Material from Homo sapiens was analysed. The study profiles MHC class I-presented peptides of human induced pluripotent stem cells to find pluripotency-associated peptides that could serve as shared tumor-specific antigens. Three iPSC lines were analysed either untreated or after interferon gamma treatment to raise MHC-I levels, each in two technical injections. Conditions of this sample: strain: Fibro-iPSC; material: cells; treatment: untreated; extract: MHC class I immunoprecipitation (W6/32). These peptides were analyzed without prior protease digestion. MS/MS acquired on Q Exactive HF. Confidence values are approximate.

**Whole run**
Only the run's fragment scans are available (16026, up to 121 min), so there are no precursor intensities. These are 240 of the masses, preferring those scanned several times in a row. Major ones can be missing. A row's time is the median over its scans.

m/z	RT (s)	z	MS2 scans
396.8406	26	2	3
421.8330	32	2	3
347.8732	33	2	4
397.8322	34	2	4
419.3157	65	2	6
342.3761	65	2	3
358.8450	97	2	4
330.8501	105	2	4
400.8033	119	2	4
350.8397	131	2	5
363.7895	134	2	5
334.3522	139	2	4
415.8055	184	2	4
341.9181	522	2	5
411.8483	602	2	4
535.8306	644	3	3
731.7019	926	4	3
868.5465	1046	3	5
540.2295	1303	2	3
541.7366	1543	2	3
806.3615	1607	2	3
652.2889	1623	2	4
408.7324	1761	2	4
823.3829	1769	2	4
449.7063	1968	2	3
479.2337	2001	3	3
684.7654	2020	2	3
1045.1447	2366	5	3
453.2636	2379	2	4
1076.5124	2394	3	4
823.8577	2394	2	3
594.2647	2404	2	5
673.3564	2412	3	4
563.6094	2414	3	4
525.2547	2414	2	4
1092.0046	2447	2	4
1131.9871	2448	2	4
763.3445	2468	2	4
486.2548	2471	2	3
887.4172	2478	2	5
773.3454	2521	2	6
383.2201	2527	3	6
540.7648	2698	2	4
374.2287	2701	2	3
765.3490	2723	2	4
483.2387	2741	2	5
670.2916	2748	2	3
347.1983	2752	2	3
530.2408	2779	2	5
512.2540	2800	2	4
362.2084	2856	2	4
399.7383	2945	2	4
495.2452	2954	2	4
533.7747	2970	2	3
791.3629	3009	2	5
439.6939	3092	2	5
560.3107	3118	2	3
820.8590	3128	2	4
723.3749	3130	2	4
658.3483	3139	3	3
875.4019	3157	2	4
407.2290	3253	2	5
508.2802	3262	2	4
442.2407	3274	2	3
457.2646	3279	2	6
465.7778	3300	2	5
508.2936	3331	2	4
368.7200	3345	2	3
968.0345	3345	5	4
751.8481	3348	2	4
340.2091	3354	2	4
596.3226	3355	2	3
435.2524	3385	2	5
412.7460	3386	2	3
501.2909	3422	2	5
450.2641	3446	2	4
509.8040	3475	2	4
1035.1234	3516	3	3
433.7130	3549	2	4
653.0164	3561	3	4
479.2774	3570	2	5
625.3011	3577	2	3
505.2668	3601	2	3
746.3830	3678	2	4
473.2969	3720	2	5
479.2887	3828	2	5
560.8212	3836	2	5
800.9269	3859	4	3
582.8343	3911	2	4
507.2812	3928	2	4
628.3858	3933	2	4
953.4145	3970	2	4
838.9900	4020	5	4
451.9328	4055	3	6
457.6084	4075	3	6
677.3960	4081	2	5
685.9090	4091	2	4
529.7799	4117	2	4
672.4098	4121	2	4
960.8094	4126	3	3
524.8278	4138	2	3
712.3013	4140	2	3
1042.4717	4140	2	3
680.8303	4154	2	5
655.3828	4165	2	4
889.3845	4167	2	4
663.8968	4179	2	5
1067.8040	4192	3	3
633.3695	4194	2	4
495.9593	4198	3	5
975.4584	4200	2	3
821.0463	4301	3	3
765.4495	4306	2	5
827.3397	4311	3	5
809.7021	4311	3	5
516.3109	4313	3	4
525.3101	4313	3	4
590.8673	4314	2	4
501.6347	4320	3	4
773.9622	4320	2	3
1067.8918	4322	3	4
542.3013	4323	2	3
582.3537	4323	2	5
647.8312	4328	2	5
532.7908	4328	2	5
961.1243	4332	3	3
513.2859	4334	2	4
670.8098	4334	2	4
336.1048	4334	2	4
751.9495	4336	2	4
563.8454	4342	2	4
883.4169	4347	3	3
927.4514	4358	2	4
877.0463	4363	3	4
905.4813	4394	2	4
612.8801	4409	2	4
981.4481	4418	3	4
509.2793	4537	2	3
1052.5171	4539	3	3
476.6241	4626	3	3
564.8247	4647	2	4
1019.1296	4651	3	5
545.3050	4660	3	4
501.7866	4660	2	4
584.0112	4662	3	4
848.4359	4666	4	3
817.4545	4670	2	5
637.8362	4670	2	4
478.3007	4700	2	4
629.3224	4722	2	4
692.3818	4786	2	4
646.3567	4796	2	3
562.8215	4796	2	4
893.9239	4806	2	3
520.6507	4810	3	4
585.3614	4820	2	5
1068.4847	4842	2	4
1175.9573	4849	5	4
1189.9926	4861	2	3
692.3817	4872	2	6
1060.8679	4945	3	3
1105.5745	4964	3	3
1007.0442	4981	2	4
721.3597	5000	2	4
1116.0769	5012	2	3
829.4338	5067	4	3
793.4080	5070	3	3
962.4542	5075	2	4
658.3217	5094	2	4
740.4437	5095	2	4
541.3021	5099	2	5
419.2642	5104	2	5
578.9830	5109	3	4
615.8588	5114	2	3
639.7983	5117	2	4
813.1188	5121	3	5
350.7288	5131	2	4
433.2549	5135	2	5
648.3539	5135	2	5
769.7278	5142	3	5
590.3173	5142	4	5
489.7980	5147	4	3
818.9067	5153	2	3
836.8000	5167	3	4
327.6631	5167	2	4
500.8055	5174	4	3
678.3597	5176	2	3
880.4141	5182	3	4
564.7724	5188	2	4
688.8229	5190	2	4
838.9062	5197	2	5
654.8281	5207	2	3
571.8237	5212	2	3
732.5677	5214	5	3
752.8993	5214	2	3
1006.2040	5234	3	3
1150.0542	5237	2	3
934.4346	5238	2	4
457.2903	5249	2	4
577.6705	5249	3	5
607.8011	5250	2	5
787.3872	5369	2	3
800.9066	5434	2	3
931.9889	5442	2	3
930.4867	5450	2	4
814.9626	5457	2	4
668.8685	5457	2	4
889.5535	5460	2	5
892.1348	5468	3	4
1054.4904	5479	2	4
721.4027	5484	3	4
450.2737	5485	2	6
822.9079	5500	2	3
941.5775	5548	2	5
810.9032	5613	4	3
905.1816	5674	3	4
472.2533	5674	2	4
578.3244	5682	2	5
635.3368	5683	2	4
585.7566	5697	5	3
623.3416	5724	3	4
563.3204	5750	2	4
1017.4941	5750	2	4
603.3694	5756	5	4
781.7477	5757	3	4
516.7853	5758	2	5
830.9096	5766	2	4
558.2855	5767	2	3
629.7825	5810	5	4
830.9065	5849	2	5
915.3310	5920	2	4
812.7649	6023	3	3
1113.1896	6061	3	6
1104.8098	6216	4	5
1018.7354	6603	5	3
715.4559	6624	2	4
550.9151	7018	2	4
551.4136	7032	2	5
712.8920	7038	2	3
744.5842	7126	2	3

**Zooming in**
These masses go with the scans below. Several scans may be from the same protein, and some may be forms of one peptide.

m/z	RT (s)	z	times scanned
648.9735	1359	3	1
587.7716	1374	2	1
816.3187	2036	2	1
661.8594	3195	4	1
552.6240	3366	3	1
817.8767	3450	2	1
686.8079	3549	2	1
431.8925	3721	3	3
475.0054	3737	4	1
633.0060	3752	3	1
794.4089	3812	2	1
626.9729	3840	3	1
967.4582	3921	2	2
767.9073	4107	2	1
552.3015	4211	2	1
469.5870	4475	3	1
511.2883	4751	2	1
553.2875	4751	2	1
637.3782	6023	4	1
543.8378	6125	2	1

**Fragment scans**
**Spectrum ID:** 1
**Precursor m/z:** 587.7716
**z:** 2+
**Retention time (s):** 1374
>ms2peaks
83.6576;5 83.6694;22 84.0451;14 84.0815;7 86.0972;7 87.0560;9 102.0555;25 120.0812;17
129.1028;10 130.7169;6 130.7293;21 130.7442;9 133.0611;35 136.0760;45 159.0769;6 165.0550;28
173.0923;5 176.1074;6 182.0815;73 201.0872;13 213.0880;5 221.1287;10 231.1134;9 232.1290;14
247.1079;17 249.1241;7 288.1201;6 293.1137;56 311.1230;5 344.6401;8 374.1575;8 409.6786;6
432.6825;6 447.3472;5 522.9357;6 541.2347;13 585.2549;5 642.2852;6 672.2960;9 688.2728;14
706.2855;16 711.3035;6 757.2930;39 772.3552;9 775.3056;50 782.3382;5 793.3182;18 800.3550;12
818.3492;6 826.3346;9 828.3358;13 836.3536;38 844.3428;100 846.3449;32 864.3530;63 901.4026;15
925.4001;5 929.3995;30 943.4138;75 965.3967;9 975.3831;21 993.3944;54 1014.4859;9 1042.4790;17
Match: EAREADGDVVN, 99%
Protein: Arginine/serine-rich protein PNISR (PNISR, Q8TF01)
Peak identities: [(84.05, "imm(E-H2O)"), (87.06, "imm(N)"), (102.06, "a1"), (133.06, "y1"), (173.09, "a2"), (201.09, "b2"), (232.13, "y2"), (672.30, "b6"), (711.30, "b7-H2O"), (818.35, "y8"), (826.33, "b8-H2O"), (844.34, "b8"), (925.40, "b9-H2O"), (943.41, "b9"), (1014.49, "a10"), (1042.48, "b10")]

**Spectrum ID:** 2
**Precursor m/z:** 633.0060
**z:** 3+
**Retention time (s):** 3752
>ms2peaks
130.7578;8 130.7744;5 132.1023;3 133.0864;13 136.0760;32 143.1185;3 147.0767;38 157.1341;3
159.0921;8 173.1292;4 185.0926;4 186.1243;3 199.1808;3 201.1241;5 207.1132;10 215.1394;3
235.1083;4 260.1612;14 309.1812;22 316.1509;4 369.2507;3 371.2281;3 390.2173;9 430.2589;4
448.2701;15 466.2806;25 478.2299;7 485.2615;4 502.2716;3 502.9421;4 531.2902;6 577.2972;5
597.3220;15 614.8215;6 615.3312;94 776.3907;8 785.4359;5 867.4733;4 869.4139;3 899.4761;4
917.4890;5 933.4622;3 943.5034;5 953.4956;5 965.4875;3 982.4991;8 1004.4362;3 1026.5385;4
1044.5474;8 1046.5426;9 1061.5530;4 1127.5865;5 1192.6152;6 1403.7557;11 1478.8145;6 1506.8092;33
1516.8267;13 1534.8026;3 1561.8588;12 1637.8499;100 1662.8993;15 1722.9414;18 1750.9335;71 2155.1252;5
Match: YAKDVKFGADARALMLQ, 99%
Protein: 60 kDa heat shock protein, mitochondrial (HSPD1, P10809)
Peak identities: [(136.08, "imm(Y)"), (147.08, "y1"), (207.11, "a2"), (235.11, "b2"), (260.16, "y2"), (478.23, "b4"), (577.30, "b5"), (785.44, "y7-NH3"), (867.47, "y16^2+"), (899.48, "y8-H2O"), (917.49, "y8"), (1192.62, "y11"), (1478.81, "a14"), (1506.81, "b14"), (1534.80, "y14"), (1637.85, "b15"), (1662.90, "y15"), (1722.94, "a16"), (1750.93, "b16")]

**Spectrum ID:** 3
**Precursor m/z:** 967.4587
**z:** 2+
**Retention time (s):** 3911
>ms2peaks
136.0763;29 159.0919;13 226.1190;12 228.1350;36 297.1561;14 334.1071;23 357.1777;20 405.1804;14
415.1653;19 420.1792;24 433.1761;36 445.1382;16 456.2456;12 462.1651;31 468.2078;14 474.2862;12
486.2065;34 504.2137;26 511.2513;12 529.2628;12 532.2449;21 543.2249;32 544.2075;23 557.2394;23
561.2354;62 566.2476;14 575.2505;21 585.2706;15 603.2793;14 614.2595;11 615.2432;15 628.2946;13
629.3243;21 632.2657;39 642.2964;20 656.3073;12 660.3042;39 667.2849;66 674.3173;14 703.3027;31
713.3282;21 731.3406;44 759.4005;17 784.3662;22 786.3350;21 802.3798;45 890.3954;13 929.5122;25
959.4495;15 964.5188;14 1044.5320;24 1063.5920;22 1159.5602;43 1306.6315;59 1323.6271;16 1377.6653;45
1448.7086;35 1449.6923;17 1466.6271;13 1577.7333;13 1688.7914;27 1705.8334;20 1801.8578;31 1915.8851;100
Match: (ac)-ADKEAAFDDAVEERVIN, 99%
Protein: Histone-binding protein RBBP4 (RBBP4, Q09028)
Peak identities: [(228.14, "y2-H2O"), (357.18, "b3"), (405.18, "internal AAFD"), (456.25, "y8-H2O^2+"), (468.21, "b4-H2O"), (628.29, "b6"), (759.40, "y6"), (890.40, "b8"), (929.51, "y8"), (1044.53, "y9"), (1159.56, "y10"), (1306.63, "y11"), (1377.67, "y12"), (1448.71, "y13"), (1577.73, "y14"), (1688.79, "b15"), (1705.83, "y15"), (1801.86, "b16")]

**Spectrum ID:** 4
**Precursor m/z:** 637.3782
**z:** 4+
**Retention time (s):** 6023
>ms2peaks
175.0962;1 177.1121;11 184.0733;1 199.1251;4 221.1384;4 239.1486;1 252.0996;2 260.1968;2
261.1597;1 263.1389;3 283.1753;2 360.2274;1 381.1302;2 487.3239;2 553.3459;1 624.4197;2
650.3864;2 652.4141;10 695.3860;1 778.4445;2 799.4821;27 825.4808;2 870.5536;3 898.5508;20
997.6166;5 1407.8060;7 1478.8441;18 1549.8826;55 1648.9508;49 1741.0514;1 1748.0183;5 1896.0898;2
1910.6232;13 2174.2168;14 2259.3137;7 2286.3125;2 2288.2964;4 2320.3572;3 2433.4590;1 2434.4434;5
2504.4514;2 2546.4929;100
Match: (ac)-ALLRGVFVVAAKRTPFGAYGGLLK, 99%
Protein: 3-ketoacyl-CoA thiolase, mitochondrial (ACAA2, P42765)
Peak identities: [(260.20, "y2"), (487.32, "y5"), (553.35, "b5"), (624.42, "a6"), (650.39, "y6"), (652.41, "b6"), (778.44, "y8"), (799.48, "b7"), (870.55, "a8"), (898.55, "b8"), (997.62, "b9"), (1407.81, "y13"), (1478.84, "y14"), (1549.88, "y15"), (1648.95, "y16"), (1748.02, "y17"), (2174.22, "b21"), (2320.36, "y22"), (2433.46, "y23"), (2546.49, "p")]

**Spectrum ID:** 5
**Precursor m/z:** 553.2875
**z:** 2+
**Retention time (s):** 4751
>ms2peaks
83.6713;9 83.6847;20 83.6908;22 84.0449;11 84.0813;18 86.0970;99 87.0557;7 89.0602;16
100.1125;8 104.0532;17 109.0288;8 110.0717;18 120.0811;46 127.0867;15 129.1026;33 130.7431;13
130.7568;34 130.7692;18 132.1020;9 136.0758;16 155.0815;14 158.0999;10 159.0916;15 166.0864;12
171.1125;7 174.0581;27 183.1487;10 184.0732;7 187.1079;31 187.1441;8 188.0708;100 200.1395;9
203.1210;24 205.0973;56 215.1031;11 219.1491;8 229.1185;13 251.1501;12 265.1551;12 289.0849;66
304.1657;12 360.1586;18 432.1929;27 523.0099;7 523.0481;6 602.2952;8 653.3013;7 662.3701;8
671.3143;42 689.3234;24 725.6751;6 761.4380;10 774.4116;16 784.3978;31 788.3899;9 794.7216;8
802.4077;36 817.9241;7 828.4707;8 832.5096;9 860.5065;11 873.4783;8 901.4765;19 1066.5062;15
Match: HLSTYSLVW, 99%
Protein: OX-2 membrane glycoprotein (CD200, P41217)
Peak identities: [(86.10, "imm(L/I)"), (110.07, "imm(H)"), (136.08, "imm(Y)"), (159.09, "imm(W)"), (205.10, "y1"), (251.15, "b2"), (304.17, "y2"), (602.30, "b5"), (671.31, "b6-H2O"), (689.32, "b6"), (774.41, "a7"), (784.40, "b7-H2O"), (802.41, "b7"), (873.48, "a8"), (901.48, "b8")]

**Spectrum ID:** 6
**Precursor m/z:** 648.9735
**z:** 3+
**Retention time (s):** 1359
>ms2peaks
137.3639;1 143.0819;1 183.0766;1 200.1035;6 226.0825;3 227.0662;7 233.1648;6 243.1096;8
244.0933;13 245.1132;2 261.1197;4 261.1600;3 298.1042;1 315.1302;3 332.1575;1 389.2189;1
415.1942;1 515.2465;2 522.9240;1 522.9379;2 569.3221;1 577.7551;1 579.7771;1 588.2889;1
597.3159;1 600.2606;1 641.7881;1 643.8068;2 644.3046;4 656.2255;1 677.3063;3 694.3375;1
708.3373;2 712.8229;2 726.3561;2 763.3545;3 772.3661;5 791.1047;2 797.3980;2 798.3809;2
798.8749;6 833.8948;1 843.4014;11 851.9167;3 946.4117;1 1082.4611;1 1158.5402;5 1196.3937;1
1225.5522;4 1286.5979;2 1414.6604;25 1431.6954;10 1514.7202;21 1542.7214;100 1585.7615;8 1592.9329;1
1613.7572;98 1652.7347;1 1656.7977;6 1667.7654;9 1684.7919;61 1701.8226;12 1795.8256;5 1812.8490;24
Match: LFQAHEASHHQQQAAQN, 99%
Protein: Vascular endothelial zinc finger 1 (VEZF1, Q14119)
Peak identities: [(143.08, "internal AA"), (200.10, "internal QA"), (233.16, "a2"), (243.11, "y2-H2O"), (244.09, "y2-NH3"), (261.12, "y2"), (261.16, "b2"), (315.13, "y3-NH3"), (332.16, "y3"), (389.22, "b3"), (569.32, "a5"), (579.78, "b10^2+"), (597.32, "b5"), (643.81, "b11^2+"), (726.36, "b6"), (763.35, "b13-NH3^2+"), (797.40, "b7"), (798.38, "b14-H2O^2+"), (798.87, "b14-NH3^2+"), (833.89, "b15-H2O^2+"), (1158.54, "b10"), (1286.60, "b11"), (1414.66, "b12"), (1514.72, "a13"), (1542.72, "b13"), (1585.76, "a14"), (1613.76, "b14"), (1656.80, "a15"), (1667.77, "b15-NH3"), (1684.79, "b15"), (1795.83, "b16-NH3"), (1812.85, "b16")]

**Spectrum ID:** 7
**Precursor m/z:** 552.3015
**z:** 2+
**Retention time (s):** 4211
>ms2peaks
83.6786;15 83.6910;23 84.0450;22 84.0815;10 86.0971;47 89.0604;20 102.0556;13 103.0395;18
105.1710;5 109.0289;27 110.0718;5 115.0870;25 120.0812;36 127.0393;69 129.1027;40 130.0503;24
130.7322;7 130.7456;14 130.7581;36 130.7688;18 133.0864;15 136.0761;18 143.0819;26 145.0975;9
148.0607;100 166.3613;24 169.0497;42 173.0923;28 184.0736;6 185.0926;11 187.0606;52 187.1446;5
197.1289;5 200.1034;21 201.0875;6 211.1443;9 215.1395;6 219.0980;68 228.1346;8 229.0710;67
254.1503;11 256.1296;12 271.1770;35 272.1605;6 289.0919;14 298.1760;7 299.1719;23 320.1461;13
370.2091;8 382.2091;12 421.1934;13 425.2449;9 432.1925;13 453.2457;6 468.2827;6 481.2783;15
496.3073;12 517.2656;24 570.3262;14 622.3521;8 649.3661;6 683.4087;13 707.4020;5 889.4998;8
Match: AAGVASLLTTAE, 99%
Protein: 60 kDa heat shock protein, mitochondrial (HSPD1, P10809)
Peak identities: [(84.05, "imm(E-H2O)"), (86.10, "imm(L/I)"), (102.06, "imm(E)"), (115.09, "a2"), (130.05, "y1-H2O"), (143.08, "b2"), (148.06, "y1"), (200.10, "b3"), (201.09, "y2-H2O"), (219.10, "y2"), (228.13, "internal AGV"), (254.15, "internal ASL-H2O"), (271.18, "a4"), (272.16, "internal ASL"), (299.17, "b4"), (320.15, "y3"), (370.21, "b5"), (421.19, "y4"), (570.33, "b7"), (683.41, "b8")]

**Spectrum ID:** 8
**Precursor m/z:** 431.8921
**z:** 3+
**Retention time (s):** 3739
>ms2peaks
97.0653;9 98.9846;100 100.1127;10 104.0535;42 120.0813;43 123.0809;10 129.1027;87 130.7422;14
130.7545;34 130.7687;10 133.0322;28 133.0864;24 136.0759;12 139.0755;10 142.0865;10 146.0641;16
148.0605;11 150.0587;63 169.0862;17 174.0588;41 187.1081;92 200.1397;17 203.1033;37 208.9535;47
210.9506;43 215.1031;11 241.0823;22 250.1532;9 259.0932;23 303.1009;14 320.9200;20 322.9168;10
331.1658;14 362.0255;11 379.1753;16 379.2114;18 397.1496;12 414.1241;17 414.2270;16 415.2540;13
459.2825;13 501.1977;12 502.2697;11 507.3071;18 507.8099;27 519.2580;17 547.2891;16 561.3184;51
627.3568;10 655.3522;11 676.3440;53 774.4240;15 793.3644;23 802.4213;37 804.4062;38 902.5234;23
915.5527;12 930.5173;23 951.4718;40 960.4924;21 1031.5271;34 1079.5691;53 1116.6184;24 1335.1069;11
Match: DVKFGADARALM, 99%
Protein: 60 kDa heat shock protein, mitochondrial (HSPD1, P10809)
Peak identities: [(104.05, "imm(M)"), (120.08, "imm(F)"), (150.06, "y1"), (187.11, "a2"), (215.10, "b2"), (547.29, "b5"), (561.32, "y5"), (676.34, "y6"), (804.41, "y8"), (951.47, "y9"), (960.49, "b9"), (1031.53, "b10"), (1079.57, "y10")]

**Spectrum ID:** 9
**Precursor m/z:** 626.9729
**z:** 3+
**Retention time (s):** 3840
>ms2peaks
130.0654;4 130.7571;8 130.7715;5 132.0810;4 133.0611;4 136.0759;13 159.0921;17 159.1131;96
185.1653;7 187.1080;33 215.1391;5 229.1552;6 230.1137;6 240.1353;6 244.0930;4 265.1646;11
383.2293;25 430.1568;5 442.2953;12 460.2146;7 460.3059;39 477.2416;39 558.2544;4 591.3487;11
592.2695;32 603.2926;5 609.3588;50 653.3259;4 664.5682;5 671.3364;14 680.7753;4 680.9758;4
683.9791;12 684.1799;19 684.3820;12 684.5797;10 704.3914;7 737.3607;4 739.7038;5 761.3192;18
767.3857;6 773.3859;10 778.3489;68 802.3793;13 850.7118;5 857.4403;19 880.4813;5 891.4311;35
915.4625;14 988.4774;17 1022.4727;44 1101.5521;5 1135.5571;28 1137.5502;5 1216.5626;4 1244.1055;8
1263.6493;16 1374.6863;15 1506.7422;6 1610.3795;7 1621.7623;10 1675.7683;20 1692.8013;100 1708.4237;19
Match: SVADDQKLMIWDTRSN, 99%
Protein: Histone-binding protein RBBP4 (RBBP4, Q09028) (or a close relative)
Peak identities: [(133.06, "y1"), (159.09, "imm(W)"), (159.11, "a2"), (187.11, "b2"), (240.14, "b3-H2O"), (244.09, "internal DQ"), (430.16, "internal ADDQ"), (460.21, "y4-NH3"), (477.24, "y4"), (592.27, "y5"), (761.32, "y6-NH3"), (778.35, "y6"), (802.38, "y13-H2O^2+"), (857.44, "b8"), (891.43, "y7"), (988.48, "b9"), (1022.47, "y8"), (1101.55, "b10"), (1135.56, "y9"), (1263.65, "y10"), (1374.69, "y11-NH3"), (1506.74, "y12"), (1621.76, "y13"), (1675.77, "y14-NH3"), (1692.80, "y14")]

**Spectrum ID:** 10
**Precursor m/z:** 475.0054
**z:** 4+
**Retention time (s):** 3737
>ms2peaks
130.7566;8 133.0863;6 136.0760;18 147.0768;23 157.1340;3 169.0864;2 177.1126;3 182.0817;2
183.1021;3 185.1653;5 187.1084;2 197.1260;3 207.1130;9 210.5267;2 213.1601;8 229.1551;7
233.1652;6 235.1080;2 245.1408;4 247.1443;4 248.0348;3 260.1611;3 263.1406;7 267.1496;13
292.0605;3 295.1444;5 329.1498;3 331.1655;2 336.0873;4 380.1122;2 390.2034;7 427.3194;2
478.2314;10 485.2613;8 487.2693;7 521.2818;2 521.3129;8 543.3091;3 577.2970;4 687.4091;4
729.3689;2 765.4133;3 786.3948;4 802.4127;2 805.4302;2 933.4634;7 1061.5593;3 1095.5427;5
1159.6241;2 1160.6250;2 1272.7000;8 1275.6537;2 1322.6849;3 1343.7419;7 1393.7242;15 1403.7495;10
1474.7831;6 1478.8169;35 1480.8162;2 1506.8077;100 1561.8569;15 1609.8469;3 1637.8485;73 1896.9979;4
The same neutral mass as scan 2, at another charge and at about the same time. The peaks in common include scan 2's b2, b4, b5, b14, b15, y1 and y2.
Match: YAKDVKFGADARALMLQ, 99%
Protein: 60 kDa heat shock protein, mitochondrial (HSPD1, P10809)
Peak identities: [(136.08, "imm(Y)"), (147.08, "y1"), (207.11, "a2"), (235.11, "b2"), (260.16, "y2"), (478.23, "b4"), (577.30, "b5"), (1095.54, "b10"), (1322.68, "b12"), (1393.72, "b13"), (1478.82, "a14"), (1506.81, "b14"), (1609.85, "a15"), (1637.85, "b15"), (1897.00, "p")]

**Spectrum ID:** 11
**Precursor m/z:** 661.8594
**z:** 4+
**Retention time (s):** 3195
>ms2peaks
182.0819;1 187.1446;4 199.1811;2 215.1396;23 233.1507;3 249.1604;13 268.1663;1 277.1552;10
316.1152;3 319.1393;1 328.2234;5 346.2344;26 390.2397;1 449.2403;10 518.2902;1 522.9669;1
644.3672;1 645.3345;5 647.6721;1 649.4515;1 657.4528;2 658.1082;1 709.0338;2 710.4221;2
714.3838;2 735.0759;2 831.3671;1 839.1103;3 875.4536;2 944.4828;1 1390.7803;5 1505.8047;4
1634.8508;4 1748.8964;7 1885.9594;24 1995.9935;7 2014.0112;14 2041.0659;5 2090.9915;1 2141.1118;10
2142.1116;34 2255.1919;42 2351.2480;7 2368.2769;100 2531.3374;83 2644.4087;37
Match: IYLIKQHNEDILEYKRRNGLE, 99%
Protein: NADH dehydrogenase [ubiquinone] 1 subunit C1, mitochondrial (NDUFC1, O43677)
Peak identities: [(249.16, "a2"), (277.16, "b2"), (390.24, "b3"), (518.29, "y8^2+"), (1390.78, "y11"), (1505.80, "y12"), (1634.85, "y13"), (1748.90, "y14"), (1885.96, "y15"), (1995.99, "y16-H2O"), (2014.01, "y16"), (2142.11, "y17"), (2255.19, "y18"), (2351.25, "y19-NH3"), (2368.28, "y19"), (2531.34, "y20"), (2644.41, "p")]

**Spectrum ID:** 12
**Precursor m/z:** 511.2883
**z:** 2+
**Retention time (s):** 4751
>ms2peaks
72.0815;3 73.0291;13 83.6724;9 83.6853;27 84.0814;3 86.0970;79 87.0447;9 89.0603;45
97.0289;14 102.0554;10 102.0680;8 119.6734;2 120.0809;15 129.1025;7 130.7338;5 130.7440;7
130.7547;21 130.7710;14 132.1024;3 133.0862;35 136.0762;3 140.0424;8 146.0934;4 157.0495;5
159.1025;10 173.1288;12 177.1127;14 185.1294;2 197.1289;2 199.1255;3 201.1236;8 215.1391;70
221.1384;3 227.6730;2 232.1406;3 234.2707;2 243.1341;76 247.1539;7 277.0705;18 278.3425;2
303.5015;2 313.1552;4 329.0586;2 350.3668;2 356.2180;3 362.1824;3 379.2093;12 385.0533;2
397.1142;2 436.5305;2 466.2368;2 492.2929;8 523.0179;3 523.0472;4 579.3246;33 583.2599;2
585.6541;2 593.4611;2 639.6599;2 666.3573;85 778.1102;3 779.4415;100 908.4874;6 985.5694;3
Match: LELSSIFGR, 99%
Protein: Rho GTPase-activating protein 12 (ARHGAP12, Q8IWW6)
Peak identities: [(86.10, "imm(L/I)"), (102.06, "imm(E)"), (120.08, "imm(F)"), (173.13, "internal LS-CO"), (201.12, "internal LS"), (215.14, "a2"), (232.14, "y2"), (243.13, "b2"), (356.22, "b3"), (362.18, "y3-NH3"), (379.21, "y3"), (492.29, "y4"), (579.32, "y5"), (666.36, "y6"), (779.44, "y7"), (908.49, "y8")]

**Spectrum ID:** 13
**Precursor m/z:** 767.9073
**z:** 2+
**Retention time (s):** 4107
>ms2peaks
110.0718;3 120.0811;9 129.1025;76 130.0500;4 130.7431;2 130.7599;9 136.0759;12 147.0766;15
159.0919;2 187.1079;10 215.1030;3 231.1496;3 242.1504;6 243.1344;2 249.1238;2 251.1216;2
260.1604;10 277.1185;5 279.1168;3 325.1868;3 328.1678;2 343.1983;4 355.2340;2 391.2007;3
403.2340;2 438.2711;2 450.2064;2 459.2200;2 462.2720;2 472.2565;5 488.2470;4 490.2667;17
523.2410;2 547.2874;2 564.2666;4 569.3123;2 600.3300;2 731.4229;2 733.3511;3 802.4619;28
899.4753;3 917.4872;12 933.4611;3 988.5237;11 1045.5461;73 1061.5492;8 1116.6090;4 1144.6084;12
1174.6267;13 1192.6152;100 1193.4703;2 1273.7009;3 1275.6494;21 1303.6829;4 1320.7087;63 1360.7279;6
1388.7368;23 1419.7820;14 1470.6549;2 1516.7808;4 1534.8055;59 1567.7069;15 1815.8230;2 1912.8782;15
Compared with scan 8, this peptide measures about 241.15 Da heavier. Shared peaks include scan 8's b2 and b5. Shifted by that mass: scan 8's y1 to 391.20 (y3 here), y5 to 802.46 (y7 here), y6 to 917.49 (y8 here), y8 to 1045.55 (y10 here), y9 to 1192.62 (y11 here).
Match: DVKFGADARALMLQ, 99%
Protein: 60 kDa heat shock protein, mitochondrial (HSPD1, P10809)
Peak identities: [(120.08, "imm(F)"), (130.05, "y1-NH3"), (147.08, "y1"), (187.11, "a2"), (215.10, "b2"), (242.15, "y2-H2O"), (243.13, "y2-NH3"), (260.16, "y2"), (325.19, "b3-H2O"), (343.20, "b3"), (391.20, "y3"), (462.27, "a4"), (472.26, "b4-H2O"), (490.27, "b4"), (547.29, "b5"), (731.42, "y6"), (733.35, "b7"), (802.46, "y7"), (899.48, "y8-H2O"), (917.49, "y8"), (988.52, "y9"), (1045.55, "y10"), (1116.61, "a11"), (1144.61, "b11"), (1192.62, "y11"), (1275.65, "b12"), (1303.68, "y12-NH3"), (1320.71, "y12"), (1388.74, "b13"), (1419.78, "y13"), (1534.81, "p")]

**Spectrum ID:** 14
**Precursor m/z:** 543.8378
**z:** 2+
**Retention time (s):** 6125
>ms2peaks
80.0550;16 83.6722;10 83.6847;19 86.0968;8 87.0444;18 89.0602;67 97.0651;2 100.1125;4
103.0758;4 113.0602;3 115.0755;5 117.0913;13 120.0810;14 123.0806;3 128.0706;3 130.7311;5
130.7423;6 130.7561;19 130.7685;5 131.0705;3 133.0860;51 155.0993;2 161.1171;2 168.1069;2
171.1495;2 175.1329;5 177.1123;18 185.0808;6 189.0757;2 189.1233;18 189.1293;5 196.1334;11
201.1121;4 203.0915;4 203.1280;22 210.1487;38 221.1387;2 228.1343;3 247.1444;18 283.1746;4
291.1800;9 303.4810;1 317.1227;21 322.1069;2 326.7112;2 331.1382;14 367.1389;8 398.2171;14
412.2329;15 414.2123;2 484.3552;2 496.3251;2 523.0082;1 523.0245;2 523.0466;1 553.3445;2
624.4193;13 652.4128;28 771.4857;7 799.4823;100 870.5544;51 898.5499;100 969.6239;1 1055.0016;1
Against scan 4, this peptide measures about 1459.82 Da lighter. The peaks in common include scan 4's b5, b6, b7 and b8. Moved by the same mass: that scan's y16 to 189.12 (y2 here).
Match: (ac)-ALLRGVFVVA, 99%
Protein: 3-ketoacyl-CoA thiolase, mitochondrial (ACAA2, P42765)
Peak identities: [(86.10, "imm(L/I)"), (120.08, "imm(F)"), (189.12, "y2"), (326.71, "b6^2+"), (496.33, "b4"), (553.34, "b5"), (624.42, "a6"), (652.41, "b6"), (771.49, "a7"), (799.48, "b7"), (870.55, "a8"), (898.55, "b8")]

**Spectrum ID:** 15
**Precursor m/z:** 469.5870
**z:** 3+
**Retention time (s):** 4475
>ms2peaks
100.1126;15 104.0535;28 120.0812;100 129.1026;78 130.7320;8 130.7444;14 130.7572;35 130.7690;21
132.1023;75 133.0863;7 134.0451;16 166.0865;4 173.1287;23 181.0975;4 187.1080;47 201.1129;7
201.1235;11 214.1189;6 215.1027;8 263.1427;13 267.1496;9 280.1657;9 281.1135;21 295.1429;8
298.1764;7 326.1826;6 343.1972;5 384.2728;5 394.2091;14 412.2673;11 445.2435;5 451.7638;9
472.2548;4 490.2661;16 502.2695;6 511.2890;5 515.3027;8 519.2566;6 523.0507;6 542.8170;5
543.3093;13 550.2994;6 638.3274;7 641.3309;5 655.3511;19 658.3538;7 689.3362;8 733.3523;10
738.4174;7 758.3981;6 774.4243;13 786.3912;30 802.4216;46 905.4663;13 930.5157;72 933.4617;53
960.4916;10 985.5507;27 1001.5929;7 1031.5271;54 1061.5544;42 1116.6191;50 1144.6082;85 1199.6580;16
Against scan 8, this peptide measures about 113.08 Da heavier. The peaks in common include scan 8's b2, b9 and b10. Shifted by that mass: that scan's y1 to 263.14 (y2 here).
Match: DVKFGADARALML, 99%
Protein: 60 kDa heat shock protein, mitochondrial (HSPD1, P10809)
Peak identities: [(104.05, "imm(M)"), (120.08, "imm(F)"), (132.10, "y1"), (187.11, "a2"), (215.10, "b2"), (263.14, "y2"), (343.20, "b3"), (412.27, "internal ARAL"), (472.25, "b4-H2O"), (490.27, "b4"), (638.33, "b12^2+"), (733.35, "b7"), (960.49, "b9"), (1031.53, "b10"), (1116.62, "a11"), (1144.61, "b11")]

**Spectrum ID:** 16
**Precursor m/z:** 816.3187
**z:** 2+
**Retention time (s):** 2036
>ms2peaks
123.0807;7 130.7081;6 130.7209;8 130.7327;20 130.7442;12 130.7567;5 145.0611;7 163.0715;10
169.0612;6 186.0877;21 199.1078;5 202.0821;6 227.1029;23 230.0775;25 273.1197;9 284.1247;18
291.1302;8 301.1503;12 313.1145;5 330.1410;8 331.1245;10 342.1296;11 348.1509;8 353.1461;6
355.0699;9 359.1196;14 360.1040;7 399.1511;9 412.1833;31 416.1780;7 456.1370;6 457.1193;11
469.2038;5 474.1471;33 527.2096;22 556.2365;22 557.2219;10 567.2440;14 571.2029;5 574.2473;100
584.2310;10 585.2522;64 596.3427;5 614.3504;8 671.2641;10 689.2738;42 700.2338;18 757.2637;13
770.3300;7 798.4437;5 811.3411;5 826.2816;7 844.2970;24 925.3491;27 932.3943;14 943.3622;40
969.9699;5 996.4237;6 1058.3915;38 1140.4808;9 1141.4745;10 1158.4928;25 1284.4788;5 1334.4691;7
Match: NDEDPEGSVDPEGQGS, 99%
Protein: Histone-binding protein RBBP4 (RBBP4, Q09028)
Peak identities: [(145.06, "y2-H2O"), (163.07, "y2"), (186.09, "internal GQ"), (199.11, "internal PE-CO"), (202.08, "a2"), (227.10, "internal PE"), (230.08, "b2"), (273.12, "y3-H2O"), (284.12, "internal PEG"), (291.13, "y3"), (330.14, "y4-H2O"), (331.12, "a3"), (342.13, "internal EDP"), (348.15, "y4"), (359.12, "b3"), (360.10, "internal DED"), (399.15, "internal DPEG"), (412.18, "internal PEGQ"), (456.14, "b4-H2O"), (457.12, "b4-NH3"), (469.20, "internal PEGQG"), (474.15, "b4"), (556.24, "y6-H2O"), (557.22, "y6-NH3"), (571.20, "b5"), (574.25, "y6"), (585.25, "internal PEGSVD"), (671.26, "y7-H2O"), (689.27, "y7"), (757.26, "b7"), (770.33, "y8-H2O"), (826.28, "b8-H2O"), (844.30, "b8"), (925.35, "b9-H2O"), (932.39, "y10"), (943.36, "b9"), (1058.39, "b10"), (1140.48, "y12-H2O"), (1141.47, "y12-NH3"), (1158.49, "y12"), (1284.48, "b12")]

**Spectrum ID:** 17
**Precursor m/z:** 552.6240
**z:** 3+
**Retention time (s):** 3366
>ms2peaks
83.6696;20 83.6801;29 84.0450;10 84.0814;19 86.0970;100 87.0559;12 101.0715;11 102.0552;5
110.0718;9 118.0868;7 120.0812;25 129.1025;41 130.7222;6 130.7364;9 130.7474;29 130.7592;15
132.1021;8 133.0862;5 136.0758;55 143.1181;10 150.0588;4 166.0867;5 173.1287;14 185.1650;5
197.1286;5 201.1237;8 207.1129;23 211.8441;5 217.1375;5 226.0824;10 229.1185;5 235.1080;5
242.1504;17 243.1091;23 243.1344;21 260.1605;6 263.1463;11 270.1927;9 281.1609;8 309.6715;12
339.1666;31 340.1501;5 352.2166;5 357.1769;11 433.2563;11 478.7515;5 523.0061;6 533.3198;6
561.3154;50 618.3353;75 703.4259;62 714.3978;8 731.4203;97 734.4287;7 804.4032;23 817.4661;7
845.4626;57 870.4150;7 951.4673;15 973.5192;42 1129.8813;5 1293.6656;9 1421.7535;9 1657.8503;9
Against scan 2, this peptide measures about 241.15 Da lighter. Shared peaks include scan 2's b2. Moved by the same mass: that scan's y11 to 951.47 (y9 here), y14 to 1293.67 (y12 here), y15 to 1421.75 (y13 here).
Match: YAKDVKFGADARALM, 99%
Protein: 60 kDa heat shock protein, mitochondrial (HSPD1, P10809)
Peak identities: [(84.08, "imm(K-NH3)"), (86.10, "imm(L/I)"), (120.08, "imm(F)"), (136.08, "imm(Y)"), (150.06, "y1"), (207.11, "a2"), (235.11, "b2"), (263.15, "y2"), (281.16, "y5^2+"), (561.32, "y5"), (804.40, "y8"), (951.47, "y9"), (1293.67, "y12"), (1421.75, "y13")]

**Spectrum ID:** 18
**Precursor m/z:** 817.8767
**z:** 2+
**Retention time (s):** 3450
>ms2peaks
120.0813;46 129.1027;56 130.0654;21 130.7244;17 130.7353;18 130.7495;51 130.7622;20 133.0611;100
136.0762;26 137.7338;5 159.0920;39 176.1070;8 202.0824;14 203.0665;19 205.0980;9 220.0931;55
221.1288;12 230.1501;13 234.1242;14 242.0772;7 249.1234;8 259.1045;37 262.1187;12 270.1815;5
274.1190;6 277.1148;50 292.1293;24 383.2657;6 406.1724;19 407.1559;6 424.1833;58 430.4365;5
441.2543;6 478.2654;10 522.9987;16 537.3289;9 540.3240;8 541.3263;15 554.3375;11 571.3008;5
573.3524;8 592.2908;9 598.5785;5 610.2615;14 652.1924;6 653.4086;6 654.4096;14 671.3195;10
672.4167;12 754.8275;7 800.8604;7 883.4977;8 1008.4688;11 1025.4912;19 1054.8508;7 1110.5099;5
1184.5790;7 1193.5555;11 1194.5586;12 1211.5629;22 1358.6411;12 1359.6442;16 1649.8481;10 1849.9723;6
Match: FTKTQGSSTSWFGSN, 99%
Protein: Rho GTPase-activating protein 12 (ARHGAP12, Q8IWW6)
Peak identities: [(120.08, "imm(F)"), (133.06, "y1"), (159.09, "imm(W)"), (202.08, "y2-H2O"), (203.07, "y2-NH3"), (205.10, "internal FG"), (220.09, "y2"), (221.13, "a2"), (230.15, "internal TK"), (249.12, "b2"), (259.10, "y3-H2O"), (274.12, "internal SW"), (277.11, "y3"), (292.13, "internal FGS"), (406.17, "y4-H2O"), (407.16, "y4-NH3"), (424.18, "y4"), (478.27, "b4"), (610.26, "y5"), (1008.47, "b10-NH3"), (1025.49, "b10"), (1193.56, "b11-H2O"), (1194.56, "b11-H2O isotope"), (1211.56, "b11"), (1358.64, "b12"), (1359.64, "b12 isotope")]

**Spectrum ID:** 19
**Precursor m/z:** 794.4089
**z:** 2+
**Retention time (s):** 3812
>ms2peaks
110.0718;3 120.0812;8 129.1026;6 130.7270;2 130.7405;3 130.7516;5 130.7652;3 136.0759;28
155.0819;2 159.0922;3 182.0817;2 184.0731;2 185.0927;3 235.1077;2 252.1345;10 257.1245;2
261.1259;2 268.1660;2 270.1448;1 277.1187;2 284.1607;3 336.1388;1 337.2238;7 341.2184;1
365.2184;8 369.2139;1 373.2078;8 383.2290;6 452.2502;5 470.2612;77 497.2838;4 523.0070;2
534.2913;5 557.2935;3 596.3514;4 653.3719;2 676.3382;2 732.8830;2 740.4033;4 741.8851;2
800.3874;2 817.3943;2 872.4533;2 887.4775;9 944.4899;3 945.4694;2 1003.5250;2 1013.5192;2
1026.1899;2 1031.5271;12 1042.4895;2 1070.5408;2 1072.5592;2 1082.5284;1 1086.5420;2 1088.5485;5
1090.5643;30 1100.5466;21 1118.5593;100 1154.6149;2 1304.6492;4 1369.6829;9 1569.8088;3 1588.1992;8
Match: (ac)-AAVGRVGSFGSSPPGLS, 99%
Protein: Cytoplasmic dynein 1 light intermediate chain 1 (DYNC1LI1, Q9Y6G9)
Peak identities: [(120.08, "imm(F)"), (155.08, "internal PG"), (185.09, "b2"), (235.11, "internal SF"), (252.13, "internal PPG"), (268.17, "internal PGL"), (284.16, "b3"), (365.22, "internal PPGL"), (373.21, "y4"), (452.25, "y5-H2O"), (470.26, "y5"), (497.28, "b5"), (557.29, "y6"), (596.35, "b6"), (653.37, "b7"), (676.34, "b15-H2O^2+"), (732.88, "b16-H2O^2+"), (740.40, "b8"), (741.89, "b16^2+"), (887.48, "b9"), (944.49, "b10"), (1003.53, "a11"), (1013.52, "b11-H2O"), (1031.53, "b11"), (1090.56, "a12"), (1100.55, "b12-H2O"), (1118.56, "b12"), (1304.65, "y14"), (1369.68, "b15")]

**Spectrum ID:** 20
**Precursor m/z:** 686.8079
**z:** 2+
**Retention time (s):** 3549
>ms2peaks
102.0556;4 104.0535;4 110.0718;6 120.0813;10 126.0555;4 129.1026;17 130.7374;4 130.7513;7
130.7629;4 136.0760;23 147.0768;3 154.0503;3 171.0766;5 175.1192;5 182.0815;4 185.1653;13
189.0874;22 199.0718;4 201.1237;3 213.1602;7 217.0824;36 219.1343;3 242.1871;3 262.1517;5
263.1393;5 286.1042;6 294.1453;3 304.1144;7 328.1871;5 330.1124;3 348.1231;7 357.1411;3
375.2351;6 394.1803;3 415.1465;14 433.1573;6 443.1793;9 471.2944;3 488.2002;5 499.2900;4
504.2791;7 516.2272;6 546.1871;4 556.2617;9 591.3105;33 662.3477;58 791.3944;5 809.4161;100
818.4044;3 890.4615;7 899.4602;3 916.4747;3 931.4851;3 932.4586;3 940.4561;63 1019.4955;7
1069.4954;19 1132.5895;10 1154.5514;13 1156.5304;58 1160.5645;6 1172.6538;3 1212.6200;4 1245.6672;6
Match: SESEMFASELSR, 99%
Protein: TIMELESS-interacting protein (TIPIN, Q9BVW5)
Peak identities: [(102.06, "imm(E)"), (104.05, "imm(M)"), (120.08, "imm(F)"), (175.12, "y1"), (189.09, "a2"), (199.07, "b2-H2O"), (201.12, "internal LS"), (217.08, "b2"), (262.15, "y2"), (286.10, "b3-H2O"), (304.11, "b3"), (330.11, "internal SEM-H2O"), (348.12, "internal SEM"), (375.24, "y3"), (415.15, "b4-H2O"), (433.16, "b4"), (504.28, "y4"), (546.19, "b5-H2O"), (591.31, "y5"), (662.35, "y6"), (809.42, "y7"), (940.46, "y8"), (1069.50, "y9"), (1156.53, "y10")]

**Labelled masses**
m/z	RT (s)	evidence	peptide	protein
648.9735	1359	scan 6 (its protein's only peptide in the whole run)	LFQAHEASHHQQQAAQN	VEZF1 (rests on one peptide)
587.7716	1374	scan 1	EAREADGDVVN	PNISR
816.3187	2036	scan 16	NDEDPEGSVDPEGQGS	RBBP4
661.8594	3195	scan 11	IYLIKQHNEDILEYKRRNGLE	NDUFC1
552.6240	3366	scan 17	YAKDVKFGADARALM	HSPD1
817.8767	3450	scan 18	FTKTQGSSTSWFGSN	ARHGAP12
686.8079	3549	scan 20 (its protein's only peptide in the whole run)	SESEMFASELSR	TIPIN (rests on one peptide)
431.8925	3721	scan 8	DVKFGADARALM	HSPD1
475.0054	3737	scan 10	YAKDVKFGADARALMLQ	HSPD1
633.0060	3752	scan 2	YAKDVKFGADARALMLQ	HSPD1
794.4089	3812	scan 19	(ac)-AAVGRVGSFGSSPPGLS	DYNC1LI1
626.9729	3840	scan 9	SVADDQKLMIWDTRSN	RBBP4 (or a close relative)
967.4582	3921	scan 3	(ac)-ADKEAAFDDAVEERVIN	RBBP4
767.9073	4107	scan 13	DVKFGADARALMLQ	HSPD1
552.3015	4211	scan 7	AAGVASLLTTAE	HSPD1
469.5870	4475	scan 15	DVKFGADARALML	HSPD1
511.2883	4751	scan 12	LELSSIFGR	ARHGAP12
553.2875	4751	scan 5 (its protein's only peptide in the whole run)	HLSTYSLVW	CD200 (rests on one peptide)
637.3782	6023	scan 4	(ac)-ALLRGVFVVAAKRTPFGAYGGLLK	ACAA2
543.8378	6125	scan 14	(ac)-ALLRGVFVVA	ACAA2

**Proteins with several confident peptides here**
- Scans 2, 7, 8, 10, 13, 15 and 17: 6 peptides of 60 kDa heat shock protein, mitochondrial (HSPD1, P10809). These scans cover residues 26-42 and 532-543 of its 573 residues.
- Scans 3, 9 and 16: 3 peptides of Histone-binding protein RBBP4 (RBBP4, Q09028). These scans cover residues 2-18, 245-260 and 410-425 of its 425 residues. 1 of the peptides could also come from a close relative.
- Scans 4 and 14: 2 peptides of 3-ketoacyl-CoA thiolase, mitochondrial (ACAA2, P42765). These scans cover residues 2-25 of its 397 residues.
- Scans 12 and 18: 2 peptides of Rho GTPase-activating protein 12 (ARHGAP12, Q8IWW6). These scans cover residues 500-514 and 838-846 of its 846 residues.